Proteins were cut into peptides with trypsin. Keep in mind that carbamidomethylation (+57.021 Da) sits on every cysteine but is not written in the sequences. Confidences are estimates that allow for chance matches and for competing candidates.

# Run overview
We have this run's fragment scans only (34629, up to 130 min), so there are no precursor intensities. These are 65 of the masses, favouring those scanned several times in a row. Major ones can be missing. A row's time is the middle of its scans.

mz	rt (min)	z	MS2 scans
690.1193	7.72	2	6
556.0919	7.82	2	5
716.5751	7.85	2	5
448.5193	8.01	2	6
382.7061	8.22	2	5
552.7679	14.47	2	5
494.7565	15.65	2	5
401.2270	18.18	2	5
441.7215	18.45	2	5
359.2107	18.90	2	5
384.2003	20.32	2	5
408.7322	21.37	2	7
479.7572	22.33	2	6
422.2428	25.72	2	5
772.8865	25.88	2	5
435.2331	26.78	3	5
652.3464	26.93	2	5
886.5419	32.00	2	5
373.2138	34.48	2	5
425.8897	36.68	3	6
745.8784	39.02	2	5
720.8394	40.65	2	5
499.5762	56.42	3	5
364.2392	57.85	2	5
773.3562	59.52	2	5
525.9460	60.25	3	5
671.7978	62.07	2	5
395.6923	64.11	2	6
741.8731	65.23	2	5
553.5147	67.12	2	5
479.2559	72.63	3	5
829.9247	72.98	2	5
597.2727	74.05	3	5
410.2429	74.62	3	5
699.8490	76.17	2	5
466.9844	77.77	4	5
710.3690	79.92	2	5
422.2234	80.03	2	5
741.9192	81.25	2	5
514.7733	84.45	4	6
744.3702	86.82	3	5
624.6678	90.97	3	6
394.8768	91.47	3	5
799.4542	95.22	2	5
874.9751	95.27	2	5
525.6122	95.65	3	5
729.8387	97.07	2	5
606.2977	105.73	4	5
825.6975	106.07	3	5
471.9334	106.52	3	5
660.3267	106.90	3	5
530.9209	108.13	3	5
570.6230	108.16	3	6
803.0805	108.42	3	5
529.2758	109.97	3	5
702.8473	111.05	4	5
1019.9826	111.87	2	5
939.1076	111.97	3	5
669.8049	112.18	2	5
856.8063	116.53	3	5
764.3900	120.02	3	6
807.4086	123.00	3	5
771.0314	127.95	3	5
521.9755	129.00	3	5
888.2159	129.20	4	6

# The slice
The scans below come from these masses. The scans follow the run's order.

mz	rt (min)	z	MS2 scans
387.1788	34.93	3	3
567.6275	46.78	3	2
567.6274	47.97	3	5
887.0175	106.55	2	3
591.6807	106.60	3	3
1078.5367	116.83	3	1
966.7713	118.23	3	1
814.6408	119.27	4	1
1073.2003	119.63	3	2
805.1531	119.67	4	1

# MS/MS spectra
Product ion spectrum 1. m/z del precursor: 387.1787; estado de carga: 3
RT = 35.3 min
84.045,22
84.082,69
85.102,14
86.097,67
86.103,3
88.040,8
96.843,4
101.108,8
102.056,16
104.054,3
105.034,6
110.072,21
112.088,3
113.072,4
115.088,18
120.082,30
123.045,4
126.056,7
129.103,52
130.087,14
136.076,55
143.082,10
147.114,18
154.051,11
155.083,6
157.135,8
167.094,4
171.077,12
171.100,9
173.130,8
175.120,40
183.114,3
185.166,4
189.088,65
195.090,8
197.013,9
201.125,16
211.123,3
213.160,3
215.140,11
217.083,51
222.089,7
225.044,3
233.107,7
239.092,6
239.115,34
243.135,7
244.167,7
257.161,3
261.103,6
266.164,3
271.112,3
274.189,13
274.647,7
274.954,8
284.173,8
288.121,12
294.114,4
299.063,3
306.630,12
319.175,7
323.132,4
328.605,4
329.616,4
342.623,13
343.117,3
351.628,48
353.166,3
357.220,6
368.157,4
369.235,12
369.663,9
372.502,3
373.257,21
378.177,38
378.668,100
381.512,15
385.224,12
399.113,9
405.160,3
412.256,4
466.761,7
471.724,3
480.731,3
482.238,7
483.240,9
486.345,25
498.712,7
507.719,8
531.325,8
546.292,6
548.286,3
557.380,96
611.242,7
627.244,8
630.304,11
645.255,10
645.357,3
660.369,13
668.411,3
What it could be:
1) THEQDYTHK isolated at M+1 | 85%
Interpreted peaks:
m/z 147.114: y1
m/z 284.173: y2
m/z 385.224: y3
m/z 548.286: y4
m/z 274.647: y4^2
m/z 353.166: y8^3
m/z 239.115: b2
m/z 368.157: b3
m/z 611.242: b5
m/z 129.103: y1-18
m/z 130.087: y1-17
m/z 266.164: y2-18
m/z 211.123: a2
m/z 84.045: imm E-18
m/z 84.082: imm K-17
m/z 88.040: imm D
m/z 101.108: imm K
m/z 102.056: imm E
m/z 110.072: imm H
m/z 136.076: imm Y

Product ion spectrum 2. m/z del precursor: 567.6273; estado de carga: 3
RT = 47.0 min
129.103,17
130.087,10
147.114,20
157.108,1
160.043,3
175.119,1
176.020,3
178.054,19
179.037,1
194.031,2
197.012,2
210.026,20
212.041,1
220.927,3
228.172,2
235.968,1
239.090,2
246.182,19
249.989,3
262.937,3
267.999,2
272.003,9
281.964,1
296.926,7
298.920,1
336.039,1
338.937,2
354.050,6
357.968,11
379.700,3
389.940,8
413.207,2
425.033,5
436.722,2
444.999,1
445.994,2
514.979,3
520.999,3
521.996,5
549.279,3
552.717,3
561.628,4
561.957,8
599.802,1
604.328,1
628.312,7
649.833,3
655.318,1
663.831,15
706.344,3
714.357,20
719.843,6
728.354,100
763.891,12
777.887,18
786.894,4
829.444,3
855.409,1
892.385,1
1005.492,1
What it could be:
1) RAESTGRNPQTGAEVK | 99%
Interpreted peaks:
m/z 147.114: y1
m/z 246.182: y2
m/z 604.328: y6
m/z 829.444: y8
m/z 379.700: b7^2
m/z 436.722: b8^2
m/z 549.279: b10^2
m/z 599.802: b11^2
m/z 628.312: b12^2
m/z 663.831: b13^2
m/z 728.354: b14^2
m/z 777.887: b15^2
m/z 129.103: y1-18
m/z 130.087: y1-17
m/z 228.172: y2-18
m/z 763.891: y15-18^2
m/z 855.409: b8-17
m/z 655.318: b13-17^2
m/z 719.843: b14-17^2
m/z 561.628: parent-18^3
m/z 561.957: parent-17^3

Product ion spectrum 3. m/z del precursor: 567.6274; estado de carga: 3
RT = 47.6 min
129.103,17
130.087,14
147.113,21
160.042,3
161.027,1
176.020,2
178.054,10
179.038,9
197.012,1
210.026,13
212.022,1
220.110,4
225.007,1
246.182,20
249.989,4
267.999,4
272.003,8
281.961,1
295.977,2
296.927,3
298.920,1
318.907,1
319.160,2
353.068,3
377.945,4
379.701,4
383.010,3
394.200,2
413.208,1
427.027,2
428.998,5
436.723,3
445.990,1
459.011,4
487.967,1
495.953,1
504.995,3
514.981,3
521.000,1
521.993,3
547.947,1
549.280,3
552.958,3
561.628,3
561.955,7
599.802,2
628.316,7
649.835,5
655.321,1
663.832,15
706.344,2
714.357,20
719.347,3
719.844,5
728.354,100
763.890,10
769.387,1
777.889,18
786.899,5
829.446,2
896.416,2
Same precursor as scan 2. Recurring here: scan 2's b11^2, b12^2, b13^2, b14^2, b15^2, y1, y2 and y8.
What it could be:
1) RAESTGRNPQTGAEVK | 99%
Interpreted peaks:
m/z 147.113: y1
m/z 246.182: y2
m/z 829.446: y8
m/z 379.701: b7^2
m/z 436.723: b8^2
m/z 549.280: b10^2
m/z 599.802: b11^2
m/z 628.316: b12^2
m/z 663.832: b13^2
m/z 728.354: b14^2
m/z 777.889: b15^2
m/z 129.103: y1-18
m/z 130.087: y1-17
m/z 763.890: y15-18^2
m/z 655.321: b13-17^2
m/z 719.347: b14-18^2
m/z 719.844: b14-17^2
m/z 561.628: parent-18^3
m/z 561.955: parent-17^3

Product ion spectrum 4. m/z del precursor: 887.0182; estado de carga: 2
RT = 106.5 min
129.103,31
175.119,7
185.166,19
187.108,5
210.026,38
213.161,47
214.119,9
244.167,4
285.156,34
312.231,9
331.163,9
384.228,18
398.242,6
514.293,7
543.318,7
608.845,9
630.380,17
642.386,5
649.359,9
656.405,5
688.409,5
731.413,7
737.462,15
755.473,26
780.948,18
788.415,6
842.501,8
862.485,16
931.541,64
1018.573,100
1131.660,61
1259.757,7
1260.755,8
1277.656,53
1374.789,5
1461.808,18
What it could be:
1) VLVSDKLSPTAVQIFR | 99%
Interpreted peaks:
m/z 175.119: y1
m/z 931.541: y8
m/z 1018.573: y9
m/z 1131.660: y10
m/z 1259.757: y11
m/z 630.380: y11^2
m/z 1374.789: y12
m/z 1461.808: y13
m/z 731.413: y13^2
m/z 780.948: y14^2
m/z 213.161: b2
m/z 312.231: b3
m/z 514.293: b5
m/z 642.386: b6
m/z 755.473: b7
m/z 842.501: b8
m/z 737.462: b7-18
m/z 185.166: a2
m/z 187.108: int(VS)
m/z 331.163: int(SDK)
m/z 1260.755: y11 isotope

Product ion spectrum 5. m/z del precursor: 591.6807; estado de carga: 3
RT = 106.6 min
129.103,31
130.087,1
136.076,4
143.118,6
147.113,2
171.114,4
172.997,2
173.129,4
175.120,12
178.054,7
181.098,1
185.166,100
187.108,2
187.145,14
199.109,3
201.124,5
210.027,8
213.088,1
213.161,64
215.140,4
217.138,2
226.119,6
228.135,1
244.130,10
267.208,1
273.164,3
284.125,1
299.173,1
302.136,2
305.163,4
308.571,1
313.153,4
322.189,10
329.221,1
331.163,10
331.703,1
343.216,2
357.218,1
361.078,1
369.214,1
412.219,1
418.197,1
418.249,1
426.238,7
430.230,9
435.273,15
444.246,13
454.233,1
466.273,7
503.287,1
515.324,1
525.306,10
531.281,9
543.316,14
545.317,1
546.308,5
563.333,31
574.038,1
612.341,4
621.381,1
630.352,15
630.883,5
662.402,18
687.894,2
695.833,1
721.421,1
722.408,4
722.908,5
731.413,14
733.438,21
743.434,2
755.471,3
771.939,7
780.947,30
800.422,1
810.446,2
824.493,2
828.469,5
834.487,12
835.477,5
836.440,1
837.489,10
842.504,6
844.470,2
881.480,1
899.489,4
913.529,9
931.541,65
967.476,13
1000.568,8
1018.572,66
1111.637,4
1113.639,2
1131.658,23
The same neutral mass as scan 4, in a different charge state and at about the same time. The peaks in common include that scan's b7, b8, y1, y8, y9, y10, y13^2 and y14^2.
What it could be:
1) VLVSDKLSPTAVQIFR | 99%
Interpreted peaks:
m/z 175.120: y1
m/z 322.189: y2
m/z 435.273: y3
m/z 563.333: y4
m/z 662.402: y5
m/z 331.703: y5^2
m/z 733.438: y6
m/z 834.487: y7
m/z 931.541: y8
m/z 466.273: y8^2
m/z 1018.572: y9
m/z 1131.658: y10
m/z 687.894: y12^2
m/z 731.413: y13^2
m/z 780.947: y14^2
m/z 837.489: y15^2
m/z 213.161: b2
m/z 755.471: b7
m/z 842.504: b8
m/z 1111.637: b11
m/z 305.163: y2-17
m/z 418.249: y3-17
m/z 546.308: y4-17
m/z 913.529: y8-18
m/z 1000.568: y9-18
m/z 1113.639: y10-18
m/z 621.381: y11-18^2
m/z 722.408: y13-18^2
m/z 771.939: y14-18^2
m/z 824.493: b8-18
m/z 185.166: a2
m/z 143.118: int(AV-28)
m/z 171.114: int(AV)
m/z 173.129: int(LS-28)
m/z 181.098: int(PT-18)
m/z 187.108: int(VS)
m/z 199.109: int(PT)
m/z 201.124: int(LS)
m/z 228.135: int(VQ)
m/z 244.130: int(DK)
m/z 284.125: int(VSD-18)
m/z 299.173: int(AVQ)
m/z 302.136: int(VSD)
m/z 313.153: int(SDK-18)
m/z 329.221: int(KLS)
m/z 331.163: int(SDK)
m/z 357.218: int(DKL)
m/z 369.214: int(PTAV)
m/z 430.230: int(VSDK)
m/z 444.246: int(SDKL)
m/z 722.908: y13-18^2 isotope

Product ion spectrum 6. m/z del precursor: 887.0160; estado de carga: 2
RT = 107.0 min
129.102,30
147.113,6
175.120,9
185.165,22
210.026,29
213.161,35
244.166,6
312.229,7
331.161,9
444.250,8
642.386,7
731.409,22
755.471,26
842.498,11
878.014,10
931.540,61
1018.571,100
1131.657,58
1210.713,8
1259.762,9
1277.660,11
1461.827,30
The same neutral mass as scan 5, at another charge and at about the same time. Shared peaks include that scan's b2, b7, b8, y1, y8, y9, y10 and y13^2.
What it could be:
1) VLVSDKLSPTAVQIFR | 99%
Interpreted peaks:
m/z 175.120: y1
m/z 931.540: y8
m/z 1018.571: y9
m/z 1131.657: y10
m/z 1259.762: y11
m/z 1461.827: y13
m/z 731.409: y13^2
m/z 213.161: b2
m/z 312.229: b3
m/z 642.386: b6
m/z 755.471: b7
m/z 842.498: b8
m/z 1210.713: b12
m/z 185.165: a2
m/z 878.014: parent-18^2
m/z 331.161: int(SDK)
m/z 444.250: int(SDKL)

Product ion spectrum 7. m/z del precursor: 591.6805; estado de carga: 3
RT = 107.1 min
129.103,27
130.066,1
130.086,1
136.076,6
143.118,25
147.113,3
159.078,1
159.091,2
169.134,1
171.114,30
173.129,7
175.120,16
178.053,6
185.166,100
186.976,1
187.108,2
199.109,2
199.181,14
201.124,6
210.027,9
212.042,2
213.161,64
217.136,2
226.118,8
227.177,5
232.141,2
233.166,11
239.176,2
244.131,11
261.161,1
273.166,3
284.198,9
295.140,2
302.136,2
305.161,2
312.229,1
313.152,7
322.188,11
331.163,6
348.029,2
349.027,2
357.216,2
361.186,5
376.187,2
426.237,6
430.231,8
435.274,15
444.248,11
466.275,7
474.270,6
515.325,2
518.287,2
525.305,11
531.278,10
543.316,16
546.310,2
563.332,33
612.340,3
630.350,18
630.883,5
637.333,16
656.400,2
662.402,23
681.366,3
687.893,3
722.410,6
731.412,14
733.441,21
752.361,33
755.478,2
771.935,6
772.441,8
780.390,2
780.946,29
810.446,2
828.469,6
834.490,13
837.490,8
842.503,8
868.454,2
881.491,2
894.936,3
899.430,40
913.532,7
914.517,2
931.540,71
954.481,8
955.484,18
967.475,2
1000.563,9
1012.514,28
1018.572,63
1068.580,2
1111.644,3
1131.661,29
The same precursor as scan 5 and at about the same time. Recurring here: that scan's y8, y8^2, y9, y10, y12^2, y13^2, y14^2 and y15^2.
What it could be:
1) VLVSDKLSPTAVQIFR | 99%
Interpreted peaks:
m/z 175.120: y1
m/z 322.188: y2
m/z 435.274: y3
m/z 563.332: y4
m/z 662.402: y5
m/z 733.441: y6
m/z 834.490: y7
m/z 931.540: y8
m/z 466.275: y8^2
m/z 1018.572: y9
m/z 1131.661: y10
m/z 687.893: y12^2
m/z 731.412: y13^2
m/z 780.946: y14^2
m/z 837.490: y15^2
m/z 213.161: b2
m/z 312.229: b3
m/z 755.478: b7
m/z 842.503: b8
m/z 1111.644: b11
m/z 305.161: y2-17
m/z 546.310: y4-17
m/z 913.532: y8-18
m/z 914.517: y8-17
m/z 1000.563: y9-18
m/z 722.410: y13-18^2
m/z 771.935: y14-18^2
m/z 185.166: a2
m/z 173.129: int(LS-28)
m/z 187.108: int(VS)
m/z 199.109: int(PT)
m/z 201.124: int(LS)
m/z 233.166: int(IF-28)
m/z 244.131: int(DK)
m/z 261.161: int(IF)
m/z 302.136: int(VSD)
m/z 313.152: int(SDK-18)
m/z 331.163: int(SDK)
m/z 357.216: int(DKL)
m/z 430.231: int(VSDK)
m/z 444.248: int(SDKL)
m/z 772.441: y14-18^2 isotope
Further peaks fit a co-eluting peptide: AVLFDYIEGR/2 at m/z 591.81, with b2 171.114, y2 232.141, b3 284.198, y3 361.186, y4 474.270, y5 637.333, y6 752.361, y7 899.430, y8 1012.514

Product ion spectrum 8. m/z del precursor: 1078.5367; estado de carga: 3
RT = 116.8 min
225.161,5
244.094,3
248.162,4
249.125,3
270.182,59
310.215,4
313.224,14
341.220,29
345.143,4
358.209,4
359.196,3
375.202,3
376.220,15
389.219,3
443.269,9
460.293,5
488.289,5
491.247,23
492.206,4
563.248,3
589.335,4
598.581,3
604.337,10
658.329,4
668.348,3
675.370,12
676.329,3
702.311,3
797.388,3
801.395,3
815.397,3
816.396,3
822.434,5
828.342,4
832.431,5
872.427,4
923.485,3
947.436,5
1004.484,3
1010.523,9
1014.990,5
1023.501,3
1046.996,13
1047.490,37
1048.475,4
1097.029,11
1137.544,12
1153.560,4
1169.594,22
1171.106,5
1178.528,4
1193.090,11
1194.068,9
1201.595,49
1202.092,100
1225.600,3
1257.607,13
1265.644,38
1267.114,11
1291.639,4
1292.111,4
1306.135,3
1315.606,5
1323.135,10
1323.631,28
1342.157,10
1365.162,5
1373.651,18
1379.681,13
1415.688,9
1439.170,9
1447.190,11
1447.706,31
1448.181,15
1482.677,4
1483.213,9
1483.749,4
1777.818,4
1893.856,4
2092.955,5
What it could be:
1) GVLAFTNEPLVSIDM(+15.99)NHNPASSTFALDQTK | 98%
Interpreted peaks:
m/z 248.162: y2
m/z 376.220: y3
m/z 491.247: y4
m/z 604.337: y5
m/z 675.370: y6
m/z 822.434: y7
m/z 923.485: y8
m/z 1010.523: y9
m/z 1265.644: y12
m/z 1379.681: y13
m/z 1777.818: y16
m/z 2092.955: y19
m/z 1046.996: y19^2
m/z 1201.595: y22^2
m/z 1323.135: y24^2
m/z 1373.651: y25^2
m/z 1447.190: y26^2
m/z 270.182: b3
m/z 341.220: b4
m/z 488.289: b5
m/z 589.335: b6
m/z 832.431: b8
m/z 358.209: y3-18
m/z 359.196: y3-17
m/z 1014.990: y19-64^2
m/z 1169.594: y22-64^2
m/z 1193.090: y22-17^2
m/z 1257.607: y23-17^2
m/z 815.397: b8-17
m/z 313.224: a4
m/z 460.293: a5
m/z 244.094: int(NE)
m/z 249.125: int(FT)
m/z 310.215: int(PLV)
m/z 345.143: int(TNE)
m/z 816.396: b8-17 isotope
m/z 1202.092: y22^2 isotope
m/z 1323.631: y24^2 isotope

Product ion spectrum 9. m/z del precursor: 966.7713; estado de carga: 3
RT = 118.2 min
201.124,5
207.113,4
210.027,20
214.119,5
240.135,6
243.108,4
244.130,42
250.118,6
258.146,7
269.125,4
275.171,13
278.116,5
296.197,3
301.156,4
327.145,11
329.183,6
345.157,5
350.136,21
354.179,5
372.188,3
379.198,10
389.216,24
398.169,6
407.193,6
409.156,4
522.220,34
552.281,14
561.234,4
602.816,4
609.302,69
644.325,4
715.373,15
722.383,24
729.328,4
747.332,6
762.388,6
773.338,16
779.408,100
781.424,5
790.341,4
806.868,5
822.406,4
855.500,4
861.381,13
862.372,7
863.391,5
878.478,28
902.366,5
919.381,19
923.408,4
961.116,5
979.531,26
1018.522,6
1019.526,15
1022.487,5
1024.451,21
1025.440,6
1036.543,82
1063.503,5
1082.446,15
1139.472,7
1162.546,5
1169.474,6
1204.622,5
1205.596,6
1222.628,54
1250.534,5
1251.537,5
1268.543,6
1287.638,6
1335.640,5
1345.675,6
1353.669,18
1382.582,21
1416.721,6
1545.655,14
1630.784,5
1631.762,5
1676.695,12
What it could be:
1) TAAYDPGNEYSVNYMWGTVGIGYNQK | 99%
Interpreted peaks:
m/z 275.171: y2
m/z 389.216: y3
m/z 552.281: y4
m/z 609.302: y5
m/z 722.383: y6
m/z 779.408: y7
m/z 878.478: y8
m/z 979.531: y9
m/z 1036.543: y10
m/z 1222.628: y11
m/z 1353.669: y12
m/z 1630.784: y14
m/z 244.130: b3
m/z 407.193: b4
m/z 522.220: b5
m/z 790.341: b8
m/z 919.381: b9
m/z 1082.446: b10
m/z 1169.474: b11
m/z 1268.543: b12
m/z 1382.582: b13
m/z 1545.655: b14
m/z 1676.695: b15
m/z 258.146: y2-17
m/z 372.188: y3-17
m/z 762.388: y7-17
m/z 1018.522: y10-18
m/z 1019.526: y10-17
m/z 1204.622: y11-18
m/z 1205.596: y11-17
m/z 602.816: y11-18^2
m/z 1335.640: y12-18
m/z 902.366: b9-17
m/z 1250.534: b12-18
m/z 1251.537: b12-17
m/z 379.198: a4
m/z 201.124: int(TV)
m/z 214.119: int(VN)
m/z 243.108: int(NQ)
m/z 250.118: int(NY-28)
m/z 269.125: int(PGN)
m/z 278.116: int(NY)
m/z 327.145: int(WGT-18)
m/z 345.157: int(WGT)
m/z 350.136: int(AYD)
m/z 398.169: int(PGNE)
m/z 409.156: int(NYM)
m/z 561.234: int(PGNEY)

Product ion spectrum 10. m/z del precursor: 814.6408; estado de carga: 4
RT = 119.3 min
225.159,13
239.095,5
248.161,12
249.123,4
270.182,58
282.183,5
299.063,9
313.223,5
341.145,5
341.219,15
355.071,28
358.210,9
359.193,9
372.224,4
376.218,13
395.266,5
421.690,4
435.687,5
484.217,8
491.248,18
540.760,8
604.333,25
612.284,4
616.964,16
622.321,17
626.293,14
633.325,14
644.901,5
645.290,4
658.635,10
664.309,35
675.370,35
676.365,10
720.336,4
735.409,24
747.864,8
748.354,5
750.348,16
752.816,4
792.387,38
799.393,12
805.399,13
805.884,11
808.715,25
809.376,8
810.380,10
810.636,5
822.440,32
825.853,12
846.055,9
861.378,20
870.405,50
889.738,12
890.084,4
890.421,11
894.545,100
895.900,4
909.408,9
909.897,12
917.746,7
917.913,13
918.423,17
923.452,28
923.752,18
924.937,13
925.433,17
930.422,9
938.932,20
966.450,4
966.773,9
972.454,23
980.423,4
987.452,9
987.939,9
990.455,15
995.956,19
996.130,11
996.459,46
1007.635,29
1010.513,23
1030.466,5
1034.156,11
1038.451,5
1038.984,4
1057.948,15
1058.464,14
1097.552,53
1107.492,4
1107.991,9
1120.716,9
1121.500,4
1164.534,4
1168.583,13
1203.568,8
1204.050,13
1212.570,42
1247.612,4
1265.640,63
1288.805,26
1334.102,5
What it could be: unidentified

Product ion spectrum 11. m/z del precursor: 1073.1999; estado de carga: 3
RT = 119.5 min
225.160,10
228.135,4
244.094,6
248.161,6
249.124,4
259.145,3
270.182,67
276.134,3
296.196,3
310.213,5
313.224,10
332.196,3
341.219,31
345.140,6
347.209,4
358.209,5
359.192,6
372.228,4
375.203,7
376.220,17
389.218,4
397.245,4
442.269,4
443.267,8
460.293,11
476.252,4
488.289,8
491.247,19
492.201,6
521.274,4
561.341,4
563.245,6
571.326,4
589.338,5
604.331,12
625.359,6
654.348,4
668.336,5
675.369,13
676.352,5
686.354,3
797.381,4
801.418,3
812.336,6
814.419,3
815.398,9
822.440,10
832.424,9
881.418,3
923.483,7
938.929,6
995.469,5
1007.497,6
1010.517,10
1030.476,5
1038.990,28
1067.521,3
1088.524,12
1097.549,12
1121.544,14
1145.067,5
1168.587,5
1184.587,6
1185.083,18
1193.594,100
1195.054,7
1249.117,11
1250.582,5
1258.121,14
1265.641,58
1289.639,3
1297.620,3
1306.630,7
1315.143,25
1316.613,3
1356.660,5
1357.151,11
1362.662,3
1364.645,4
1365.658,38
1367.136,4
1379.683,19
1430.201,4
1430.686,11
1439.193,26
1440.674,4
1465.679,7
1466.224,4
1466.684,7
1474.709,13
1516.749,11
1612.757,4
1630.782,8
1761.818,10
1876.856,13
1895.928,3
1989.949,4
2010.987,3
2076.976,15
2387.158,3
Relative to scan 8, this peptide measures about 16.01 Da lighter. The peaks in common include scan 8's y4, y5, y6, y7, y8, y9, y12 and y13. Shifted by that mass, divided by the ion's charge: that scan's y16 to 1761.818, y19 to 2076.976, y19^2 to 1038.990, y22^2 to 1193.594, y24^2 to 1315.143.
What it could be:
1) GVLAFTNEPLVSIDMNHNPASSTFALDQTK | 99%
Interpreted peaks:
m/z 248.161: y2
m/z 376.220: y3
m/z 491.247: y4
m/z 604.331: y5
m/z 675.369: y6
m/z 822.440: y7
m/z 923.483: y8
m/z 1010.517: y9
m/z 1097.549: y10
m/z 1168.587: y11
m/z 1265.641: y12
m/z 1379.683: y13
m/z 1516.749: y14
m/z 1630.782: y15
m/z 1761.818: y16
m/z 881.418: y16^2
m/z 1876.856: y17
m/z 938.929: y17^2
m/z 1989.949: y18
m/z 995.469: y18^2
m/z 2076.976: y19
m/z 1038.990: y19^2
m/z 1088.524: y20^2
m/z 1145.067: y21^2
m/z 1193.594: y22^2
m/z 1258.121: y23^2
m/z 1315.143: y24^2
m/z 1365.658: y25^2
m/z 1439.193: y26^2
m/z 1474.709: y27^2
m/z 270.182: b3
m/z 341.219: b4
m/z 488.289: b5
m/z 589.338: b6
m/z 832.424: b8
m/z 358.209: y3-18
m/z 359.192: y3-17
m/z 1362.662: y13-17
m/z 1030.476: y19-17^2
m/z 1184.587: y22-18^2
m/z 1185.083: y22-17^2
m/z 1249.117: y23-18^2
m/z 1306.630: y24-17^2
m/z 1356.660: y25-18^2
m/z 1357.151: y25-17^2
m/z 1430.201: y26-18^2
m/z 1430.686: y26-17^2
m/z 571.326: b6-18
m/z 686.354: b7-17
m/z 814.419: b8-18
m/z 815.398: b8-17
m/z 313.224: a4
m/z 460.293: a5
m/z 561.341: a6
m/z 1067.521: parent-17^3
m/z 244.094: int(NE)
m/z 249.124: int(FT)
m/z 310.213: int(PLV)
m/z 332.196: int(LAF)
m/z 345.140: int(TNE)
m/z 397.245: int(PLVS)
m/z 625.359: int(PLVSID)

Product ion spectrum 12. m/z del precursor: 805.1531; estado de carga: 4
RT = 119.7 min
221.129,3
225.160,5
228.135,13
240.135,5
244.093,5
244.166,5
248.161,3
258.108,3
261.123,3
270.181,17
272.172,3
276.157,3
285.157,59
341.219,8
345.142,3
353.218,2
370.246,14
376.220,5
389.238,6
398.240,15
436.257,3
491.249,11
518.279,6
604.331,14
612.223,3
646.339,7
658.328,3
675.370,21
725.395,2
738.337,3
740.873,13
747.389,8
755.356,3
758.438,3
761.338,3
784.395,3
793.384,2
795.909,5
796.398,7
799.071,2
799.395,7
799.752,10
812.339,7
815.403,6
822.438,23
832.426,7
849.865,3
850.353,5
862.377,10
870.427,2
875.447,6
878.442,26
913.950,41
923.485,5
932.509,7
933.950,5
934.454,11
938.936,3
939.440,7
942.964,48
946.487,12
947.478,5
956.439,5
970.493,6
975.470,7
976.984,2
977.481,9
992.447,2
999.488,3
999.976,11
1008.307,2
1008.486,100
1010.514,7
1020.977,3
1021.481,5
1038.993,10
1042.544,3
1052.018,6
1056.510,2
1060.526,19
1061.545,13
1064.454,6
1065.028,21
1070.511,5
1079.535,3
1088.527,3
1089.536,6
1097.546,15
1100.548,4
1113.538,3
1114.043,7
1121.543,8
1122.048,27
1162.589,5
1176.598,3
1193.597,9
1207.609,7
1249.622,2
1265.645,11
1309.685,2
Same neutral mass as scan 11, in a different charge state and at about the same time. The peaks in common include scan 11's y8, y9, y10, y12, y17^2, y19^2, y20^2 and y22^2.
What it could be:
1) GVLAFTNEPLVSIDMNHNPASSTFALDQTK | 99%
Interpreted peaks:
m/z 248.161: y2
m/z 376.220: y3
m/z 491.249: y4
m/z 604.331: y5
m/z 675.370: y6
m/z 822.438: y7
m/z 923.485: y8
m/z 1010.514: y9
m/z 1097.546: y10
m/z 1265.645: y12
m/z 938.936: y17^2
m/z 1038.993: y19^2
m/z 1088.527: y20^2
m/z 1193.597: y22^2
m/z 270.181: b3
m/z 341.219: b4
m/z 832.426: b8
m/z 1042.544: b10
m/z 976.984: b18^2
m/z 1079.535: y10-18
m/z 1249.622: y23-17^2
m/z 815.403: b8-17
m/z 1052.018: b20-18^2
m/z 345.142: int(TNE)

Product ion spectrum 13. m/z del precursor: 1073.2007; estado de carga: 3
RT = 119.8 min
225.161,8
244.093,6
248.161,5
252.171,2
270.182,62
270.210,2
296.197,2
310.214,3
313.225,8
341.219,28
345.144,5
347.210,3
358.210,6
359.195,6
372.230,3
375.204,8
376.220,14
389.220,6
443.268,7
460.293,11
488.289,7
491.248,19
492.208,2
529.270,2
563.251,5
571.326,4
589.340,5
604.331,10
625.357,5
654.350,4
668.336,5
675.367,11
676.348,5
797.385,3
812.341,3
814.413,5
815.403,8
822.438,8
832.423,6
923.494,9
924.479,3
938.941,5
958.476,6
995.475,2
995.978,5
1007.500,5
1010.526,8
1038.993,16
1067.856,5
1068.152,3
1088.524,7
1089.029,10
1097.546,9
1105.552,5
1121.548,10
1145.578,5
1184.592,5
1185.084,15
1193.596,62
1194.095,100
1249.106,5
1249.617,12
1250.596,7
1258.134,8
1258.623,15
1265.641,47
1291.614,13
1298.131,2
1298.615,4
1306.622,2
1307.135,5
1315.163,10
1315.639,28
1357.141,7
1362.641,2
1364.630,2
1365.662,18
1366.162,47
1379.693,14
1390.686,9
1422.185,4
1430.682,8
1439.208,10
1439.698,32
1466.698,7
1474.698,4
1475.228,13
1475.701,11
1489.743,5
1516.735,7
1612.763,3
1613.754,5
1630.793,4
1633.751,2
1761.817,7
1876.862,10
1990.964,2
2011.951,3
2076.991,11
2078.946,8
The same precursor as scan 11 and at about the same time. Recurring here: that scan's y19, y19^2, y20^2, y22^2, y23^2, y25^2, y26^2 and y27^2.
What it could be:
1) GVLAFTNEPLVSIDMNHNPASSTFALDQTK | 99%
Interpreted peaks:
m/z 248.161: y2
m/z 376.220: y3
m/z 491.248: y4
m/z 604.331: y5
m/z 675.367: y6
m/z 822.438: y7
m/z 923.494: y8
m/z 1010.526: y9
m/z 1097.546: y10
m/z 1265.641: y12
m/z 1379.693: y13
m/z 1516.735: y14
m/z 1630.793: y15
m/z 1761.817: y16
m/z 1876.862: y17
m/z 938.941: y17^2
m/z 995.475: y18^2
m/z 2076.991: y19
m/z 1038.993: y19^2
m/z 1088.524: y20^2
m/z 1193.596: y22^2
m/z 1258.134: y23^2
m/z 1365.662: y25^2
m/z 1439.208: y26^2
m/z 1474.698: y27^2
m/z 270.182: b3
m/z 341.219: b4
m/z 488.289: b5
m/z 589.340: b6
m/z 832.423: b8
m/z 358.210: y3-18
m/z 359.195: y3-17
m/z 1362.641: y13-17
m/z 1612.763: y15-18
m/z 1613.754: y15-17
m/z 1184.592: y22-18^2
m/z 1185.084: y22-17^2
m/z 1249.106: y23-18^2
m/z 1249.617: y23-17^2
m/z 1306.622: y24-17^2
m/z 1357.141: y25-17^2
m/z 1430.682: y26-17^2
m/z 252.171: b3-18
m/z 571.326: b6-18
m/z 814.413: b8-18
m/z 815.403: b8-17
m/z 1298.615: b25-18^2
m/z 313.225: a4
m/z 460.293: a5
m/z 244.093: int(NE)
m/z 310.214: int(PLV)
m/z 345.144: int(TNE)
m/z 492.208: int(FTNE)
m/z 625.357: int(PLVSID)
m/z 995.978: y18^2 isotope
m/z 1089.029: y20^2 isotope
m/z 1194.095: y22^2 isotope
m/z 1307.135: y24-17^2 isotope
m/z 1366.162: y25^2 isotope
m/z 1439.698: y26^2 isotope

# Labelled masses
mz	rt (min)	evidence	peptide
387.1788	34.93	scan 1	THEQDYTHK isolated at M+1
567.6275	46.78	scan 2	RAESTGRNPQTGAEVK
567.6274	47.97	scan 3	RAESTGRNPQTGAEVK
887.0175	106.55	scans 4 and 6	VLVSDKLSPTAVQIFR
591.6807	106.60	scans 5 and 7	VLVSDKLSPTAVQIFR
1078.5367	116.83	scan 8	GVLAFTNEPLVSIDM(+15.99)NHNPASSTFALDQTK
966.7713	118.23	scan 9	TAAYDPGNEYSVNYMWGTVGIGYNQK
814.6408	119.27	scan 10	unlabelled
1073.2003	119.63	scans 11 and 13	GVLAFTNEPLVSIDMNHNPASSTFALDQTK
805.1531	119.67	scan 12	GVLAFTNEPLVSIDMNHNPASSTFALDQTK